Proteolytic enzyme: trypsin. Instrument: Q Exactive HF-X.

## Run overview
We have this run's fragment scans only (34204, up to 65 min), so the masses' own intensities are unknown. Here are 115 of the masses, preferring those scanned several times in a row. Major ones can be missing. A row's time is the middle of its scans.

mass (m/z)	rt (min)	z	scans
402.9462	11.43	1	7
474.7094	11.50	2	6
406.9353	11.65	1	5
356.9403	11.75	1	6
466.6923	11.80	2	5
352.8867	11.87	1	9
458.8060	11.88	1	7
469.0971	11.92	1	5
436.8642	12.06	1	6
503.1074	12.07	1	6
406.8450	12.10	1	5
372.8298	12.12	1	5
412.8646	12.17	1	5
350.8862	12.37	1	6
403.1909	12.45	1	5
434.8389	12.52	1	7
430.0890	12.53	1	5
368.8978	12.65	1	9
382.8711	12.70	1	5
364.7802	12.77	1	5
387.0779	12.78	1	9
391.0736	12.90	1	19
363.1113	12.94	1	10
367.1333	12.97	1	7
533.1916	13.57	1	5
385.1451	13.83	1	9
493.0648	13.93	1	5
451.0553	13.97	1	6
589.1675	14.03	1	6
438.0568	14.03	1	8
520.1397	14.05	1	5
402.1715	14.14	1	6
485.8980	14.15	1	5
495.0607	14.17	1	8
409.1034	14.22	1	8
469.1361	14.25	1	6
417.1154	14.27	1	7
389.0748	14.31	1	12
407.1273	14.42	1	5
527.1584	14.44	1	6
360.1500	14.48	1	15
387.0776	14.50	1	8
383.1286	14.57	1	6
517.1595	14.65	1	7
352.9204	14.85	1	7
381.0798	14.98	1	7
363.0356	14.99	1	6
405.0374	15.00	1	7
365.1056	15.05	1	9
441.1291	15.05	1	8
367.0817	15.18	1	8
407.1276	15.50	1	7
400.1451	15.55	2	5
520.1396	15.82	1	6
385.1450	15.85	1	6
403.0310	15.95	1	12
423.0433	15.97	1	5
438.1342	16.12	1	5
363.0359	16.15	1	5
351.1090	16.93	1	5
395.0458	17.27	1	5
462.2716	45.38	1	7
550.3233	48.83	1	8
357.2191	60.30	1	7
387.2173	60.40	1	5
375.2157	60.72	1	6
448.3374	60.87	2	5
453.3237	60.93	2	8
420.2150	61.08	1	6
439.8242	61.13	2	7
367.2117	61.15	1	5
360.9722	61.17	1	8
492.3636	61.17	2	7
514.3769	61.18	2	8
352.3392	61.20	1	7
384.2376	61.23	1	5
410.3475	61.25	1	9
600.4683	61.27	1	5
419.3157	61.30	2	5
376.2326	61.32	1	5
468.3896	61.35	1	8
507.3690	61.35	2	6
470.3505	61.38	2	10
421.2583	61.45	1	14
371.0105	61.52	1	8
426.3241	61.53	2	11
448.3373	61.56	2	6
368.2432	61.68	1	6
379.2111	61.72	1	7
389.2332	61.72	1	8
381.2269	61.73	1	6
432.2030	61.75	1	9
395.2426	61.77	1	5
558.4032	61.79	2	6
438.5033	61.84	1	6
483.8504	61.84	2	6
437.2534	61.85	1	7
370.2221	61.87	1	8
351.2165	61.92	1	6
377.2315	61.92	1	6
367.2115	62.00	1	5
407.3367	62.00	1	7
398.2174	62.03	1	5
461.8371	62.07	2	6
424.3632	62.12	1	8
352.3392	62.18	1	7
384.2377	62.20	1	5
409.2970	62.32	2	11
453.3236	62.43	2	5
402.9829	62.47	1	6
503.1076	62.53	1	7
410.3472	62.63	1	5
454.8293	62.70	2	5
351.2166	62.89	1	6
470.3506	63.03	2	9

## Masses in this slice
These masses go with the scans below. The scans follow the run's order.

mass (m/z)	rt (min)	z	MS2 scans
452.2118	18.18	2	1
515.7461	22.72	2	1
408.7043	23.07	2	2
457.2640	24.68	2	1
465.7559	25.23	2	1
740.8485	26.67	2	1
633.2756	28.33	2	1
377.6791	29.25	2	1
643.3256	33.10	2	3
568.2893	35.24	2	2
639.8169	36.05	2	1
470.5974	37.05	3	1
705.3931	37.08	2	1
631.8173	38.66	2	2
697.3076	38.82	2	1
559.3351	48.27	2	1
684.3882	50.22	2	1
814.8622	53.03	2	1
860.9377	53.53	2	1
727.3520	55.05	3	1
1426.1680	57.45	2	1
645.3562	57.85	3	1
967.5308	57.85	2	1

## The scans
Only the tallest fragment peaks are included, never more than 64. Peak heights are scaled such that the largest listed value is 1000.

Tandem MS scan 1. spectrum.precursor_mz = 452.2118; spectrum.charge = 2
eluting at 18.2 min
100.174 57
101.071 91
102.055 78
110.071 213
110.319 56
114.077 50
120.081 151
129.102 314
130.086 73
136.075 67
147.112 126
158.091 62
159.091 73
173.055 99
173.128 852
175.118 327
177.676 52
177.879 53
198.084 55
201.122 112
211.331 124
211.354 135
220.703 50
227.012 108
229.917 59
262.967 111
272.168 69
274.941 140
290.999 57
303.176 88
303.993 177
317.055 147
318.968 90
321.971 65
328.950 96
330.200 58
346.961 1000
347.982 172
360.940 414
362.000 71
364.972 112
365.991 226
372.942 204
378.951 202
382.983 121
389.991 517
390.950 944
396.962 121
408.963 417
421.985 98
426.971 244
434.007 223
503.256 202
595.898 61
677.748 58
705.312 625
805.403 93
Leading candidate: unknown

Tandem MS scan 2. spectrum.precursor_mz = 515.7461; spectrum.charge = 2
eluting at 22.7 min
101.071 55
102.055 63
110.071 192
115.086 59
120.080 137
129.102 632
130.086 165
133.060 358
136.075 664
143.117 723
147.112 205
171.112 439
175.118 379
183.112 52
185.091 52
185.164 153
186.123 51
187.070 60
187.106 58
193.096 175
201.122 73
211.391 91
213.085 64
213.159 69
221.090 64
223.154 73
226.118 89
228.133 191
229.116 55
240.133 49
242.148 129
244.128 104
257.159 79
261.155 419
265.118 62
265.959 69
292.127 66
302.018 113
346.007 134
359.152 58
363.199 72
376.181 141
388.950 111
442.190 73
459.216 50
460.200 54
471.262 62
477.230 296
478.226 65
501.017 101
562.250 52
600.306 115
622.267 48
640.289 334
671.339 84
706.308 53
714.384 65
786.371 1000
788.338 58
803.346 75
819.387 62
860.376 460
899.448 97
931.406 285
Leading candidate: VAGYYTDNK
Assignment confidence: confident, 99%
Could also be: -
Peaks accounted for:
147.112 y1 +K
261.155 y2 +N
376.181 y3 +D
477.230 y4 +T
640.289 y5 +Y
803.346 y6 +Y
860.376 y7 +G
931.406 y8 +A
171.112 b2 +VA
228.133 b3 +G
129.102 y1-H2O
130.086 y1-NH3
244.128 y2-NH3
359.152 y3-NH3
459.216 y4-H2O
460.200 y4-NH3
143.117 a2
193.096 internal GY-CO
221.090 internal GY
265.118 internal YT
292.127 internal AGY
136.075 imm(Y)

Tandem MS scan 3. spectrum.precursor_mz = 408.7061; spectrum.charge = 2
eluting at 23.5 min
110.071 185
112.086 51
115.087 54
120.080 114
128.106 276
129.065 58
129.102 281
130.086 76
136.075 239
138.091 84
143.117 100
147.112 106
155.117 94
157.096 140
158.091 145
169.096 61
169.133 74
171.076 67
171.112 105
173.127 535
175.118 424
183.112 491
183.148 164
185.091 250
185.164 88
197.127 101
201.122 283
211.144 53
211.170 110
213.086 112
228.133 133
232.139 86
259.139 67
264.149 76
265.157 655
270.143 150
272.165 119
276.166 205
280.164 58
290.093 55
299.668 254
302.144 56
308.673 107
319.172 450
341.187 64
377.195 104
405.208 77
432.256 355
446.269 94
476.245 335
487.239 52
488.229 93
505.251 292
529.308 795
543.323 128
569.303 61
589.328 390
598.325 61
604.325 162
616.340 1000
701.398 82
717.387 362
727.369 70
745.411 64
Leading candidate: DPVQMAR
Assignment confidence: probable, 90%
Could also be: -
Peaks accounted for:
175.118 y1 +R
377.195 y3 +MA
505.251 y4 +Q
604.325 y5 +V
213.086 b2 +DP
158.091 y1-NH3
487.239 y4-H2O
488.229 y4-NH3
185.091 a2
112.086 imm(R-NH3)

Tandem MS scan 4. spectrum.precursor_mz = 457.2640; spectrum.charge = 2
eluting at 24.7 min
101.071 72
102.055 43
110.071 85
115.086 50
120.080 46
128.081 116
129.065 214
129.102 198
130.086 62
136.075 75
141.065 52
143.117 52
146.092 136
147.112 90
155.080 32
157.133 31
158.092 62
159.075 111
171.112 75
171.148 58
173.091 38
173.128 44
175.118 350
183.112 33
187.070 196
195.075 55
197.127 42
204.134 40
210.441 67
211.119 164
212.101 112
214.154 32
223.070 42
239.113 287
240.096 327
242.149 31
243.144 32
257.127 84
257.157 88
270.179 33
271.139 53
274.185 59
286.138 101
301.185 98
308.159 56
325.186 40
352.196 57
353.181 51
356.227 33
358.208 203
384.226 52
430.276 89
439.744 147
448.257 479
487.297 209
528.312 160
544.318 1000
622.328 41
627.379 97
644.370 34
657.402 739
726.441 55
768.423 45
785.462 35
Leading candidate: QQLGGGVVR
Assignment confidence: confident, 99%
Could also be: -
Peaks accounted for:
175.118 y1 +R
274.185 y2 +V
430.276 y4 +GV
487.297 y5 +G
544.318 y6 +G
657.402 y7 +L
785.462 y8 +Q
257.127 b2 +QQ
158.092 y1-NH3
257.157 y2-NH3
356.227 y3-NH3
239.113 b2-H2O
240.096 b2-NH3
352.196 b3-H2O
353.181 b3-NH3
622.328 b7-H2O
101.071 a1
448.257 p-H2O²⁺
143.117 internal LG-CO
171.112 internal LG
214.154 internal QL-CO
242.149 internal QL
271.139 internal GGGV

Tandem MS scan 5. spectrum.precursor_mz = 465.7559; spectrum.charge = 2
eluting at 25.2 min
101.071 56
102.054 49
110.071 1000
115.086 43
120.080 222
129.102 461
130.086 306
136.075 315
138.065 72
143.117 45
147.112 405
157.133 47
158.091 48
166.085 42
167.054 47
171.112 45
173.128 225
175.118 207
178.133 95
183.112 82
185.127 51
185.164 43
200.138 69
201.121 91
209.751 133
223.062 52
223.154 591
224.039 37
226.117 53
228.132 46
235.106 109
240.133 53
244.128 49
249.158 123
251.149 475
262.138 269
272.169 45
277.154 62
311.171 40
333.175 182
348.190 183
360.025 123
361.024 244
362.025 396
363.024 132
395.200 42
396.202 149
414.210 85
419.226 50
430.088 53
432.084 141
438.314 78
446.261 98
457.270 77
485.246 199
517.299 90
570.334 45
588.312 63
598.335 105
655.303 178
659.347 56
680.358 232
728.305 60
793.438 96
Leading candidate: HLYALADK
Assignment confidence: confident, 99%
Could also be: -
Peaks accounted for:
147.112 y1 +K
262.138 y2 +D
333.175 y3 +A
446.261 y4 +L
517.299 y5 +A
680.358 y6 +Y
793.438 y7 +L
251.149 b2 +HL
414.210 b3 +Y
485.246 b4 +A
598.335 b5 +L
129.102 y1-H2O
130.086 y1-NH3
244.128 y2-H2O
396.202 b3-H2O
223.154 a2
570.334 a5
157.133 internal AL-CO
185.127 internal AL
235.106 internal YA
249.158 internal LY-CO
277.154 internal LY
348.190 internal LYA
419.226 internal YALA
110.071 imm(H)
136.075 imm(Y)

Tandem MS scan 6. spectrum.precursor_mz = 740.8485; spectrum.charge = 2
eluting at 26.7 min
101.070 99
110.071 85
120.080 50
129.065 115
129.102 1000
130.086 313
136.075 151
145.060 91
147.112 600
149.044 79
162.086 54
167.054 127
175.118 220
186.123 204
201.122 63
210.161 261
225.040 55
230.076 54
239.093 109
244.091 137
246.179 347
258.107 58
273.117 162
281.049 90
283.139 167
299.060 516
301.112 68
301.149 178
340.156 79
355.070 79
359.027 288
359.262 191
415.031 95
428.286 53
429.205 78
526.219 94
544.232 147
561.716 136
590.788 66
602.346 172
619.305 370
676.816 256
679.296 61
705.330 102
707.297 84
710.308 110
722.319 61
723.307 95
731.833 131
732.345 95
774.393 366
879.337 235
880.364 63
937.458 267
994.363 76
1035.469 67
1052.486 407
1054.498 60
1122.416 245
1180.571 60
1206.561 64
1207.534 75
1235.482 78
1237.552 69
Leading candidate: AGN[Deamidated]GKDYGDQDLVK
Assignment confidence: confident, 99%
Could also be: -
Peaks accounted for:
147.112 y1 +K
246.179 y2 +V
359.262 y3 +L
602.346 y5 +QD
774.393 y7 +GD
937.458 y8 +Y
1052.486 y9 +D
1180.571 y10 +K
590.788 y10²⁺
619.305 y11²⁺ +G
676.816 y12²⁺ +N[Deamidated]
705.330 y13²⁺ +G
129.065 b2 +AG
244.091 b3 +N[Deamidated]
301.112 b4 +G
429.205 b5 +K
544.232 b6 +D
707.297 b7 +Y
879.337 b9 +GD
1122.416 b11 +QD
561.716 b11²⁺
129.102 y1-H2O
130.086 y1-NH3
1035.469 y9-NH3
526.219 b6-H2O
101.070 a2
273.117 a4
679.296 a7
731.833 p-H2O²⁺
186.123 internal GK
230.076 internal GN[Deamidated]G
301.149 internal N[Deamidated]GK
136.075 imm(Y)

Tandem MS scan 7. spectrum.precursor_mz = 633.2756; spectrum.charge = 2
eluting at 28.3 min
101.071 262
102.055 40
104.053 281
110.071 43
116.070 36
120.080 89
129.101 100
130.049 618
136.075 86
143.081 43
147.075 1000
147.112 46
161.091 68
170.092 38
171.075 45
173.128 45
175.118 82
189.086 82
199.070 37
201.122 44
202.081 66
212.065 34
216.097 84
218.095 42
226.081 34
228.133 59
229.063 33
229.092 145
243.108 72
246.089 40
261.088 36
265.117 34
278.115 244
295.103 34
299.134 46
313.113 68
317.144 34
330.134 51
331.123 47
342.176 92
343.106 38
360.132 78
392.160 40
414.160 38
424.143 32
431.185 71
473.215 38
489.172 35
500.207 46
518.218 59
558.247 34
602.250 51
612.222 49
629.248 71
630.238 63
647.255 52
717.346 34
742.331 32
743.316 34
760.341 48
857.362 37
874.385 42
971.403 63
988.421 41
Leading candidate: TSQNSELNNMQ
Assignment confidence: confident, 99%
Could also be: -
Peaks accounted for:
147.075 y1 +Q
278.115 y2 +M
392.160 y3 +N
189.086 b2 +TS
317.144 b3 +Q
431.185 b4 +N
518.218 b5 +S
647.255 b6 +E
760.341 b7 +L
874.385 b8 +N
988.421 b9 +N
130.049 y1-NH3
261.088 y2-NH3
489.172 y4-NH3
171.075 b2-H2O
299.134 b3-H2O
414.160 b4-NH3
500.207 b5-H2O
629.248 b6-H2O
630.238 b6-NH3
742.331 b7-H2O
743.316 b7-NH3
857.362 b8-NH3
971.403 b9-NH3
161.091 a2
202.081 internal NS
216.097 internal SQ
218.095 internal NM-CO
228.133 internal LN
229.092 internal NN
243.108 internal QN
246.089 internal NM
313.113 internal NSE-H2O
331.123 internal NSE
342.176 internal LNN
360.132 internal NNM
473.215 internal LNNM
101.071 imm(Q)
102.055 imm(E)
104.053 imm(M)

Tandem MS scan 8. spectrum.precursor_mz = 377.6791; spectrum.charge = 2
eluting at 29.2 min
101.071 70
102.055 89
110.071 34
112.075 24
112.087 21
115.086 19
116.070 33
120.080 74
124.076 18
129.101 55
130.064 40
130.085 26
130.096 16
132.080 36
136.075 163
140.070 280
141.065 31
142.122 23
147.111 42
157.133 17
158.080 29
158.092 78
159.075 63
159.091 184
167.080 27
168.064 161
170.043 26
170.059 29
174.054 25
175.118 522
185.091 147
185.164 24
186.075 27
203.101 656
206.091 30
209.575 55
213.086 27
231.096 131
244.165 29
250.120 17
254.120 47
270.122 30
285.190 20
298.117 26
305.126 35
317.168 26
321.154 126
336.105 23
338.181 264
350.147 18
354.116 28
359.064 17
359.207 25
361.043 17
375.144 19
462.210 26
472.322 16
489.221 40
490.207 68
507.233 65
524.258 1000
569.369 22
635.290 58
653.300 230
Leading candidate: unknown

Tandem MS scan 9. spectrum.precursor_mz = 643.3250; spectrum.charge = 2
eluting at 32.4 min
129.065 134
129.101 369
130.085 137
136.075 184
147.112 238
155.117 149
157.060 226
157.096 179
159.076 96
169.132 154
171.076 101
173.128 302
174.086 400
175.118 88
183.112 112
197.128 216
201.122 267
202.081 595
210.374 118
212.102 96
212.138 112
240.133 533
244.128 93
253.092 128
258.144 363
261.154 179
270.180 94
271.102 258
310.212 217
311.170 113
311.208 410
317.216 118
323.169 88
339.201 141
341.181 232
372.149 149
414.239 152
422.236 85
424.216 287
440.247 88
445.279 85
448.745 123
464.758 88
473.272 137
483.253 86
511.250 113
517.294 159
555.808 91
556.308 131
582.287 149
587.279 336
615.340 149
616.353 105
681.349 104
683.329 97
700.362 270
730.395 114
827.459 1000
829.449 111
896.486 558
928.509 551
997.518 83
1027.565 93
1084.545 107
Leading candidate: NSSTPVLYYNK
Assignment confidence: confident, 99%
Could also be: -
Peaks accounted for:
147.112 y1 +K
261.154 y2 +N
424.216 y3 +Y
587.279 y4 +Y
700.362 y5 +L
896.486 y7 +PV
448.745 y7²⁺
202.081 b2 +NS
129.101 y1-H2O
130.085 y1-NH3
244.128 y2-NH3
271.102 b3-H2O
372.149 b4-H2O
681.349 b7-H2O
174.086 a2
310.212 internal PVL
473.272 internal PVLY
136.075 imm(Y)

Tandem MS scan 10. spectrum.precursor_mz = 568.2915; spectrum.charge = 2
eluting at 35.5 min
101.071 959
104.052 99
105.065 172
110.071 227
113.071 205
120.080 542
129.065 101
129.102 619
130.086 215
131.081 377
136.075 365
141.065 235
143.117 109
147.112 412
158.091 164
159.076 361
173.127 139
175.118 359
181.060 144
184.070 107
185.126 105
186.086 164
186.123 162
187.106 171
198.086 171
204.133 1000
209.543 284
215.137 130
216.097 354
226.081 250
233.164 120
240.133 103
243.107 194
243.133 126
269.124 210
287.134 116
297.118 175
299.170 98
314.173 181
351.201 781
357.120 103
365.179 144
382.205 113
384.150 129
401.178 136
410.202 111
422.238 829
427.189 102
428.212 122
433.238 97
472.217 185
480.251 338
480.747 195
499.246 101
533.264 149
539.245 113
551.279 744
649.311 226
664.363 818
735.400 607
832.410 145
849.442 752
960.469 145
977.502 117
Leading candidate: ASQNALEAFGK
Assignment confidence: confident, 99%
Could also be: -
Peaks accounted for:
147.112 y1 +K
204.133 y2 +G
351.201 y3 +F
422.238 y4 +A
551.279 y5 +E
664.363 y6 +L
735.400 y7 +A
849.442 y8 +N
977.502 y9 +Q
159.076 b2 +AS
287.134 b3 +Q
401.178 b4 +N
472.217 b5 +A
129.102 y1-H2O
130.086 y1-NH3
186.123 y2-H2O
187.106 y2-NH3
533.264 y5-H2O
832.410 y8-NH3
960.469 y9-NH3
480.251 y9-H2O²⁺
141.065 b2-H2O
269.124 b3-H2O
384.150 b4-NH3
131.081 a2
158.091 internal NA-CO
185.126 internal AL
186.086 internal NA
198.086 internal SQ-H2O
215.137 internal LE-CO
216.097 internal SQ
243.107 internal QN
243.133 internal LE
299.170 internal NAL
428.212 internal NALE
101.071 imm(Q)
120.080 imm(F)

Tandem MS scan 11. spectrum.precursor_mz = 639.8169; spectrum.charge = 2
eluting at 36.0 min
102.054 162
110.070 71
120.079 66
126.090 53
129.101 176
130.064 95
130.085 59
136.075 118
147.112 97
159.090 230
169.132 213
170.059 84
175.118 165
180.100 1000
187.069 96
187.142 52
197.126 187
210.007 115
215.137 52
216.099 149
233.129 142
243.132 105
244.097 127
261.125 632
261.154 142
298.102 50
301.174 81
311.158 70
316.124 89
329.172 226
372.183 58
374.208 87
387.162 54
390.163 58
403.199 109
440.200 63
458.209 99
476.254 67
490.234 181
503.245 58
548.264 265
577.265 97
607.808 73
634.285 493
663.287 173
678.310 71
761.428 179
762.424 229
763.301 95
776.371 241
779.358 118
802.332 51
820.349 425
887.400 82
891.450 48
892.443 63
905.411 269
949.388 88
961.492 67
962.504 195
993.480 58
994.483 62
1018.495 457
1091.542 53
Leading candidate: IM[Oxidation]IELDGTENK
Assignment confidence: probable, 90%
Could also be: LM[Oxidation]LELDGTENK [unlikely, 5%]
I/L variants: identical fragment masses.
Peaks accounted for (first sequence):
147.112 y1 +K
261.154 y2 +N
548.264 y5 +GTE
663.287 y6 +D
776.371 y7 +L
905.411 y8 +E
1018.495 y9 +I
261.125 b2 +IM[Oxidation]
374.208 b3 +I
503.245 b4 +E
129.101 y1-H2O
130.085 y1-NH3
372.183 y3-H2O
887.400 y8-H2O
197.126 b2-CH4SO
233.129 a2
607.808 p-CH4SO²⁺
390.163 internal M[Oxidation]IE
102.054 imm(E)

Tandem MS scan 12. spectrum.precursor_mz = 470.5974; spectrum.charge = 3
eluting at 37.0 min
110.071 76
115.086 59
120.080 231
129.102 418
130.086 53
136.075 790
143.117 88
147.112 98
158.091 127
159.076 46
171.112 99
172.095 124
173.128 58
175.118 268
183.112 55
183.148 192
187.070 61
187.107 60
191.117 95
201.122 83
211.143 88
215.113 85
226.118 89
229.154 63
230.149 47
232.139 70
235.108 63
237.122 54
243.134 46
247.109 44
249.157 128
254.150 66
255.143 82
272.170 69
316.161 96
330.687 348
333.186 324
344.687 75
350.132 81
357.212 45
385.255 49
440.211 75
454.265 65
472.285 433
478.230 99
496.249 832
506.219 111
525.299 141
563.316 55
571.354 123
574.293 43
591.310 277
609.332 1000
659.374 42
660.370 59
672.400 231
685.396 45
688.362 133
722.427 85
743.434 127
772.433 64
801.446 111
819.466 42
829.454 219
Leading candidate: LKDAYPILYTGR
Assignment confidence: confident, 98%
Could also be: -
Peaks accounted for:
175.118 y1 +R
232.139 y2 +G
333.186 y3 +T
496.249 y4 +Y
609.332 y5 +L
819.466 y7 +PI
357.212 b3 +LKD
591.310 b5 +AY
688.362 b6 +P
344.687 b6²⁺
801.446 b7 +I
158.091 y1-NH3
215.113 y2-NH3
316.161 y3-NH3
563.316 a5
660.370 a6
159.076 internal TG
183.148 internal PI-CO
187.070 internal DA
211.143 internal PI
235.108 internal AY
350.132 internal DAY
478.230 internal KDAY
136.075 imm(Y)

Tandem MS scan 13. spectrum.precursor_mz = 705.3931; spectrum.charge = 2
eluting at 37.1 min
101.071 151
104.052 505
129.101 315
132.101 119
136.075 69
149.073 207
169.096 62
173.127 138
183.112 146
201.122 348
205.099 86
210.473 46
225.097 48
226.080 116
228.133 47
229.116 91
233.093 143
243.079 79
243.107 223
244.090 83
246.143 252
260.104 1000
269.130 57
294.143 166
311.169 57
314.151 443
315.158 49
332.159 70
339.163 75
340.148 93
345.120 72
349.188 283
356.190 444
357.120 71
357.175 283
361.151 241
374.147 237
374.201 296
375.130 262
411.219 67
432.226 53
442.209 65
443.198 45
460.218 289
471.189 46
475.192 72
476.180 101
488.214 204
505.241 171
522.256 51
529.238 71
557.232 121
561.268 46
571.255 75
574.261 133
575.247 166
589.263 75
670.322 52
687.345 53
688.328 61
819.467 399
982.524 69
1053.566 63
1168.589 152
Leading candidate: LKDAYPILYTGR
Assignment confidence: probable, 90%
Could also be: -
Peaks accounted for:
819.467 y7
982.524 y8 +Y
1053.566 y9 +A
1168.589 y10 +D
411.219 b4-NH3
136.075 imm(Y)

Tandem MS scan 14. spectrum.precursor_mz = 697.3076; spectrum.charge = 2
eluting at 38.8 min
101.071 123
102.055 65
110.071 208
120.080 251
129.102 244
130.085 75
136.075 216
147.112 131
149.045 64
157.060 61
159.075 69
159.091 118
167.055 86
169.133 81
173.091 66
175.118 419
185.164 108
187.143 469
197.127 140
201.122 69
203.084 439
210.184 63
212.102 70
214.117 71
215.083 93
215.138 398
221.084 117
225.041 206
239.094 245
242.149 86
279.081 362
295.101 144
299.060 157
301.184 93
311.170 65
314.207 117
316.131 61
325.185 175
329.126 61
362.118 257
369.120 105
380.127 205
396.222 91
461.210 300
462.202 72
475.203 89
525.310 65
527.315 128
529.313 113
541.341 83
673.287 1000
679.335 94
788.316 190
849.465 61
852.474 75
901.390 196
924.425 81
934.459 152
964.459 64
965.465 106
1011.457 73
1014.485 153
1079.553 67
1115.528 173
Leading candidate: M[Oxidation]MTLLDPDNGDR
Assignment confidence: possible, 55%
Could also be: MM[Oxidation]TLLDPDNGDR [possible, 45%]
The doubt is over which residue is modified.
Peaks accounted for (first sequence):
175.118 y1 +R
461.210 y4 +NGD
673.287 y6 +PD
788.316 y7 +D
901.390 y8 +L
1014.485 y9 +L
1115.528 y10 +T
279.081 b2 +M[Oxidation]M
380.127 b3 +T
215.083 b2-CH4SO
316.131 b3-CH4SO
362.118 b3-H2O
475.203 b4-H2O

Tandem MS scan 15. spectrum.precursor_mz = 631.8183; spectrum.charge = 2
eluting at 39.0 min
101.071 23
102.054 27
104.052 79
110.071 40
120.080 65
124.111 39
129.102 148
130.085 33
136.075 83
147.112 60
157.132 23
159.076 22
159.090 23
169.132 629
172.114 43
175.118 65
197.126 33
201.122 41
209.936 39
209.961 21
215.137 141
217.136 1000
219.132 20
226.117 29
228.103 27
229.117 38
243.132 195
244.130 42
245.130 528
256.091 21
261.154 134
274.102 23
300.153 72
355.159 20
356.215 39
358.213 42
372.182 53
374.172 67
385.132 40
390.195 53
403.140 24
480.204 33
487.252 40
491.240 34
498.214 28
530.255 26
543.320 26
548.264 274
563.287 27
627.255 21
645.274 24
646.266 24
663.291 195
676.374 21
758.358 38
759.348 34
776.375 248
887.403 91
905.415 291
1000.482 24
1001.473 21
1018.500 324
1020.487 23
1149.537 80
Against scan 11, this peptide measures about 16.00 Da lighter. The peaks in common include that scan's y1, y2, y5, y6, y7, y8 and y9. Shifted by that mass: that scan's b2 to 245.130, b3 to 358.213, b4 to 487.252.
Leading candidate: IMIELDGTENK
Assignment confidence: probable, 90%
Could also be: LMLELDGTENK [unlikely, 5%]
I/L variants: identical fragment masses.
Peaks accounted for (first sequence):
147.112 y1 +K
261.154 y2 +N
390.195 y3 +E
491.240 y4 +T
548.264 y5 +G
663.291 y6 +D
776.375 y7 +L
905.415 y8 +E
1018.500 y9 +I
1149.537 y10 +M
245.130 b2 +IM
358.213 b3 +I
487.252 b4 +E
129.102 y1-H2O
130.085 y1-NH3
244.130 y2-NH3
372.182 y3-H2O
530.255 y5-H2O
645.274 y6-H2O
646.266 y6-NH3
758.358 y7-H2O
759.348 y7-NH3
887.403 y8-H2O
1000.482 y9-H2O
1001.473 y9-NH3
217.136 a2
159.076 internal GT
201.122 internal LD-CO
215.137 internal IE-CO
229.117 internal LD
243.132 internal IE
256.091 internal DGT-H2O
274.102 internal DGT
356.215 internal IEL
374.172 internal MIE
403.140 internal DGTE
102.054 imm(E)
104.052 imm(M)

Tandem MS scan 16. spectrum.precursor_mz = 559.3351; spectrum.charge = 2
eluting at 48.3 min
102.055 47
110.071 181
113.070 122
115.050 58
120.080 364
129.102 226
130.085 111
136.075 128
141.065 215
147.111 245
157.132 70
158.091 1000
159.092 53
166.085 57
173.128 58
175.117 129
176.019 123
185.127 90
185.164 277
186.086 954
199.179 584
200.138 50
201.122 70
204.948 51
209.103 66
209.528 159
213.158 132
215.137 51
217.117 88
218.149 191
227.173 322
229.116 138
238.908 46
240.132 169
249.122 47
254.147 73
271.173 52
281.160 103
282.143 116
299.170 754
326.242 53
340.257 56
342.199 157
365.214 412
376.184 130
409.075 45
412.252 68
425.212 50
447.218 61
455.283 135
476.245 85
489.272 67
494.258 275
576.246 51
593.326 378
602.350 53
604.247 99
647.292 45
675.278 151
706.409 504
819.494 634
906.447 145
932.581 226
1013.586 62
Leading candidate: NAILIVEFAK
Assignment confidence: confident, 99%
Could also be: -
Peaks accounted for:
147.111 y1 +K
218.149 y2 +A
365.214 y3 +F
494.258 y4 +E
593.326 y5 +V
706.409 y6 +I
819.494 y7 +L
932.581 y8 +I
186.086 b2 +NA
299.170 b3 +I
412.252 b4 +L
129.102 y1-H2O
130.085 y1-NH3
200.138 y2-H2O
201.122 y2-NH3
476.245 y4-H2O
281.160 b3-H2O
282.143 b3-NH3
158.091 a2
271.173 a3
157.132 internal AI-CO
185.127 internal AI
185.164 internal IV-CO
199.179 internal IL-CO
213.158 internal IV
227.173 internal IL
229.116 internal VE
326.242 internal LIV
340.257 internal ILI
342.199 internal IVE
376.184 internal VEF
447.218 internal VEFA
455.283 internal LIVE
102.055 imm(E)
120.080 imm(F)

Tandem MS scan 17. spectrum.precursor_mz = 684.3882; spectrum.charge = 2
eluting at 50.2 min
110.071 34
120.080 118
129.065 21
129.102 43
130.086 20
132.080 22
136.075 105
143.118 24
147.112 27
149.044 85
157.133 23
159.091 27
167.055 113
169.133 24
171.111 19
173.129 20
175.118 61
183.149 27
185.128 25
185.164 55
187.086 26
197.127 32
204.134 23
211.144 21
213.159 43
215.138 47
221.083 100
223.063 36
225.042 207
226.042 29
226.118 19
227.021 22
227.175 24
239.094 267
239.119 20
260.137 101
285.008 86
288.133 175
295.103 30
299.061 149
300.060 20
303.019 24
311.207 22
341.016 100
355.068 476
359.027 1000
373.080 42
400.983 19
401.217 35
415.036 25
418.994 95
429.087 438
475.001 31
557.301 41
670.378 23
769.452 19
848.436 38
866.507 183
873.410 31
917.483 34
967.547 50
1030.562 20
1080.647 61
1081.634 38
Leading candidate: TWLTPVLGPVER
Assignment confidence: probable, 90%
Could also be: -
Peaks accounted for:
175.118 y1 +R
557.301 y5
670.378 y6 +L
769.452 y7 +V
866.507 y8 +P
967.547 y9 +T
1080.647 y10 +L
288.133 b2 +TW
401.217 b3 +L
260.137 a2
159.091 imm(W)

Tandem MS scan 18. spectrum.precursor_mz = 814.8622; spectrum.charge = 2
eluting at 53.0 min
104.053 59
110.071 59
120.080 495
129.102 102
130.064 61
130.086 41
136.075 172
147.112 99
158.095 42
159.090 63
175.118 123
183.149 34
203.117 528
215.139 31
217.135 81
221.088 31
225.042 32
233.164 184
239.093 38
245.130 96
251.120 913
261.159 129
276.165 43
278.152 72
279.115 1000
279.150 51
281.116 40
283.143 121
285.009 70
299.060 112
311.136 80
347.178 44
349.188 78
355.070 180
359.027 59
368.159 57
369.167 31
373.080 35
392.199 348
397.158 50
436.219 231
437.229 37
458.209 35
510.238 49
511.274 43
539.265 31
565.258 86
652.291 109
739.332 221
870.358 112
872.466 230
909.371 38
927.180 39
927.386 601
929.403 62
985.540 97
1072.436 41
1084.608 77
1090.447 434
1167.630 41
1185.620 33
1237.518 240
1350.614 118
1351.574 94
Leading candidate: FMLFYGMSSESAMK
Assignment confidence: confident, 99%
Could also be: -
Peaks accounted for:
147.112 y1 +K
278.152 y2 +M
349.188 y3 +A
436.219 y4 +S
565.258 y5 +E
652.291 y6 +S
739.332 y7 +S
870.358 y8 +M
927.386 y9 +G
1090.447 y10 +Y
1237.518 y11 +F
1350.614 y12 +L
279.115 b2 +FM
392.199 b3 +L
539.265 b4 +F
1351.574 b12
129.102 y1-H2O
130.086 y1-NH3
909.371 y9-H2O
1072.436 y10-H2O
251.120 a2
511.274 a4
217.135 internal ML-CO
233.164 internal LF-CO
245.130 internal ML
261.159 internal LF
283.143 internal FY-CO
311.136 internal FY
368.159 internal FYG
104.053 imm(M)
120.080 imm(F)
136.075 imm(Y)

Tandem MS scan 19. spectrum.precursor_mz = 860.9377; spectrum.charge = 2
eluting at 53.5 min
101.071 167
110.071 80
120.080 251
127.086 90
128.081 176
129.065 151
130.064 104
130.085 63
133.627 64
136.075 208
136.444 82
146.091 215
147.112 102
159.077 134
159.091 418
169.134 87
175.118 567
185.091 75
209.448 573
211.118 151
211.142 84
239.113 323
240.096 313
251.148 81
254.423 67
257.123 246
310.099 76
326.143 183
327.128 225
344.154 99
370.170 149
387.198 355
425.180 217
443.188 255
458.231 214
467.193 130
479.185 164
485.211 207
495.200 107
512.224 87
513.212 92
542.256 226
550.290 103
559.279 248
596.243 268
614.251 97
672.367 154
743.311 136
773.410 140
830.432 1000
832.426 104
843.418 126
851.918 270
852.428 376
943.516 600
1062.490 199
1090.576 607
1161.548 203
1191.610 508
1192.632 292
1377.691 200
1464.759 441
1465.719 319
Leading candidate: QQSWTFLGTLTAPDR
Assignment confidence: confident, 99%
Could also be: -
Peaks accounted for:
175.118 y1 +R
387.198 y3 +PD
458.231 y4 +A
559.279 y5 +T
672.367 y6 +L
773.410 y7 +T
830.432 y8 +G
943.516 y9 +L
1090.576 y10 +F
257.123 b2 +QQ
344.154 b3 +S
370.170 y3-NH3
542.256 y5-NH3
239.113 b2-H2O
240.096 b2-NH3
326.143 b3-H2O
327.128 b3-NH3
512.224 b4-H2O
614.251 b5-NH3
101.071 a1
851.918 p-H2O²⁺
159.077 internal GT
120.080 imm(F)
159.091 imm(W)

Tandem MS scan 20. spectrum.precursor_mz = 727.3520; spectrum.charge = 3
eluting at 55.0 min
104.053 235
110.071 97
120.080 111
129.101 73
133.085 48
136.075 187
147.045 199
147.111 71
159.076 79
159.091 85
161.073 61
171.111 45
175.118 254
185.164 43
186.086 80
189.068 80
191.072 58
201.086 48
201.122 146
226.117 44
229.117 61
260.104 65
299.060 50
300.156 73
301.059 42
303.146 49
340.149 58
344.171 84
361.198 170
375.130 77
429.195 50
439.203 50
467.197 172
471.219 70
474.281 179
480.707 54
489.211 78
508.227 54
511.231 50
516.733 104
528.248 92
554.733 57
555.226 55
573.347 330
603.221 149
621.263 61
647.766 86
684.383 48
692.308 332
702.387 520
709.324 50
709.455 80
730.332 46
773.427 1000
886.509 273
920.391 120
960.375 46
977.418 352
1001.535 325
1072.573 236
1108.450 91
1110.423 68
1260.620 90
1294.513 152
Leading candidate: ANSGHPGAPMGMADIAEVLWR
Assignment confidence: confident, 99%
Could also be: -
Peaks accounted for:
175.118 y1 +R
361.198 y2 +W
474.281 y3 +L
573.347 y4 +V
702.387 y5 +E
773.427 y6 +A
886.509 y7 +I
1001.535 y8 +D
1072.573 y9 +A
1260.620 y11 +GM
186.086 b2 +AN
467.197 b5 +SGH
621.263 b7 +PG
692.308 b8 +A
920.391 b10 +PM
977.418 b11 +G
489.211 b11²⁺
1108.450 b12 +M
554.733 b12²⁺
1294.513 b14 +AD
647.766 b14²⁺
344.171 y2-NH3
684.383 y5-H2O
480.707 b11-NH3²⁺
439.203 a5
161.073 internal MG-CO
189.068 internal MG
201.086 internal AE
201.122 internal DI-CO
226.117 internal PGA
229.117 internal DI
260.104 internal GMA
300.156 internal ADI
375.130 internal GMAD
429.195 internal DIAE
511.231 internal PGAPMG
603.221 internal PMGMAD
104.053 imm(M)
110.071 imm(H)
159.091 imm(W)

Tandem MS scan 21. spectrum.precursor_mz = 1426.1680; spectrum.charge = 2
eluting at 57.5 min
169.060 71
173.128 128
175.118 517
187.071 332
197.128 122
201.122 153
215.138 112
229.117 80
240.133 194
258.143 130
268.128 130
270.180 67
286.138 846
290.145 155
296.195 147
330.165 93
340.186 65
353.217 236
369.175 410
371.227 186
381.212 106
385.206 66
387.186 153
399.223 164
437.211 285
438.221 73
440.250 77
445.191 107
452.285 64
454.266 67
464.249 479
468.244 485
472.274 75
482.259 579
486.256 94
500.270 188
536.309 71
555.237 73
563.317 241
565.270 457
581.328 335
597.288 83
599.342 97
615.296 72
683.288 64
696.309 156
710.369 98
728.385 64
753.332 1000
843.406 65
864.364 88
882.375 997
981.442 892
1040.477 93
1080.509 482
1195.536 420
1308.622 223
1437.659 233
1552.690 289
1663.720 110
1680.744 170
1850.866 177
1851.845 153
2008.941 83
Leading candidate: EGVITVEEGSGLENELDVVEGMQFDR
Assignment confidence: confident, 99%
Could also be: -
Peaks accounted for:
175.118 y1 +R
290.145 y2 +D
437.211 y3 +F
565.270 y4 +Q
696.309 y5 +M
753.332 y6 +G
882.375 y7 +E
981.442 y8 +V
1080.509 y9 +V
1195.536 y10 +D
1308.622 y11 +L
1437.659 y12 +E
1680.744 y14 +EN
1850.866 y16 +GL
187.071 b2 +EG
286.138 b3 +V
399.223 b4 +I
500.270 b5 +T
599.342 b6 +V
728.385 b7 +E
864.364 y7-H2O
1663.720 y14-NH3
169.060 b2-H2O
268.128 b3-H2O
381.212 b4-H2O
482.259 b5-H2O
581.328 b6-H2O
710.369 b7-H2O
1040.477 b11-H2O
258.143 a3
371.227 a4
472.274 a5
173.128 internal TV-CO
197.128 internal IT-H2O
201.122 internal TV
215.138 internal IT
229.117 internal VE
270.180 internal GVI
330.165 internal TVE
385.206 internal VVEG
387.186 internal SGLE

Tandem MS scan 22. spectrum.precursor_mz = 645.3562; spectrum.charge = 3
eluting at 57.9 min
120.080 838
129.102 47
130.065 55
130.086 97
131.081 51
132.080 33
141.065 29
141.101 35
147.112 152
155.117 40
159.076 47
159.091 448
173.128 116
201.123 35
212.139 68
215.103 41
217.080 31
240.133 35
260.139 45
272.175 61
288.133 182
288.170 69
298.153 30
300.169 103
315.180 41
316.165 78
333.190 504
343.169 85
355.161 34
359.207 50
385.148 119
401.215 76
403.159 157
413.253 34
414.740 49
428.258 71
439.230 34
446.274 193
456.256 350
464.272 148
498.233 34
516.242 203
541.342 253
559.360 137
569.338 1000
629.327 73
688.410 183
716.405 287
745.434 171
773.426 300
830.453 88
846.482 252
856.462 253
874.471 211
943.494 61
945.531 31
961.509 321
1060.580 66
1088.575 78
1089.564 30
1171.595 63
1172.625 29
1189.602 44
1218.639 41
Leading candidate: unknown

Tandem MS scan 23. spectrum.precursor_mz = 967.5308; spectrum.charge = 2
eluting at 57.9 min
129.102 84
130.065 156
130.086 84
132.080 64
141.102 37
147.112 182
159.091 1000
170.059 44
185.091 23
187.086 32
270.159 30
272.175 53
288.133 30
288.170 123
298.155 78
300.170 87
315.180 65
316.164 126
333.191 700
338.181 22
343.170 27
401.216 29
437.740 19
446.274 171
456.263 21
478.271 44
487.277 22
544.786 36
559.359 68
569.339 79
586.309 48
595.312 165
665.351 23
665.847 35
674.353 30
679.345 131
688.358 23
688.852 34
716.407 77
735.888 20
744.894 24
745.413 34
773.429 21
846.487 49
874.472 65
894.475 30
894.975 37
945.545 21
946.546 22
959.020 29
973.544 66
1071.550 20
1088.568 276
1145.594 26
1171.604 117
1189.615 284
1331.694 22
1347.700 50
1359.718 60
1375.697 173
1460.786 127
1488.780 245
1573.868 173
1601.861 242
Leading candidate: no confident match

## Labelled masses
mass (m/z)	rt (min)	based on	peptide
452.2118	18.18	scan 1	not assigned
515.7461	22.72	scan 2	VAGYYTDNK
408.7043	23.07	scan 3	DPVQMAR
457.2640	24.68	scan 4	QQLGGGVVR
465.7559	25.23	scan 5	HLYALADK
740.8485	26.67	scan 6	AGN[Deamidated]GKDYGDQDLVK
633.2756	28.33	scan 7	TSQNSELNNMQ
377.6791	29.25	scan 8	not assigned
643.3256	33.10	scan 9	NSSTPVLYYNK
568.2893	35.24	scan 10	ASQNALEAFGK
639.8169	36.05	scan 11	IM[Oxidation]IELDGTENK
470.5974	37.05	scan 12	LKDAYPILYTGR
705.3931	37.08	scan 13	LKDAYPILYTGR
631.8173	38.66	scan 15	IMIELDGTENK
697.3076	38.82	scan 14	M[Oxidation]MTLLDPDNGDR (site uncertain)
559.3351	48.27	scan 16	NAILIVEFAK
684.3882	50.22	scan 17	TWLTPVLGPVER
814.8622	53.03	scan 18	FMLFYGMSSESAMK
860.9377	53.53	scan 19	QQSWTFLGTLTAPDR
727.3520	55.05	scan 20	ANSGHPGAPMGMADIAEVLWR
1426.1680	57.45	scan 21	EGVITVEEGSGLENELDVVEGMQFDR
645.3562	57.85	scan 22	not assigned
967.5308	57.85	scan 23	not assigned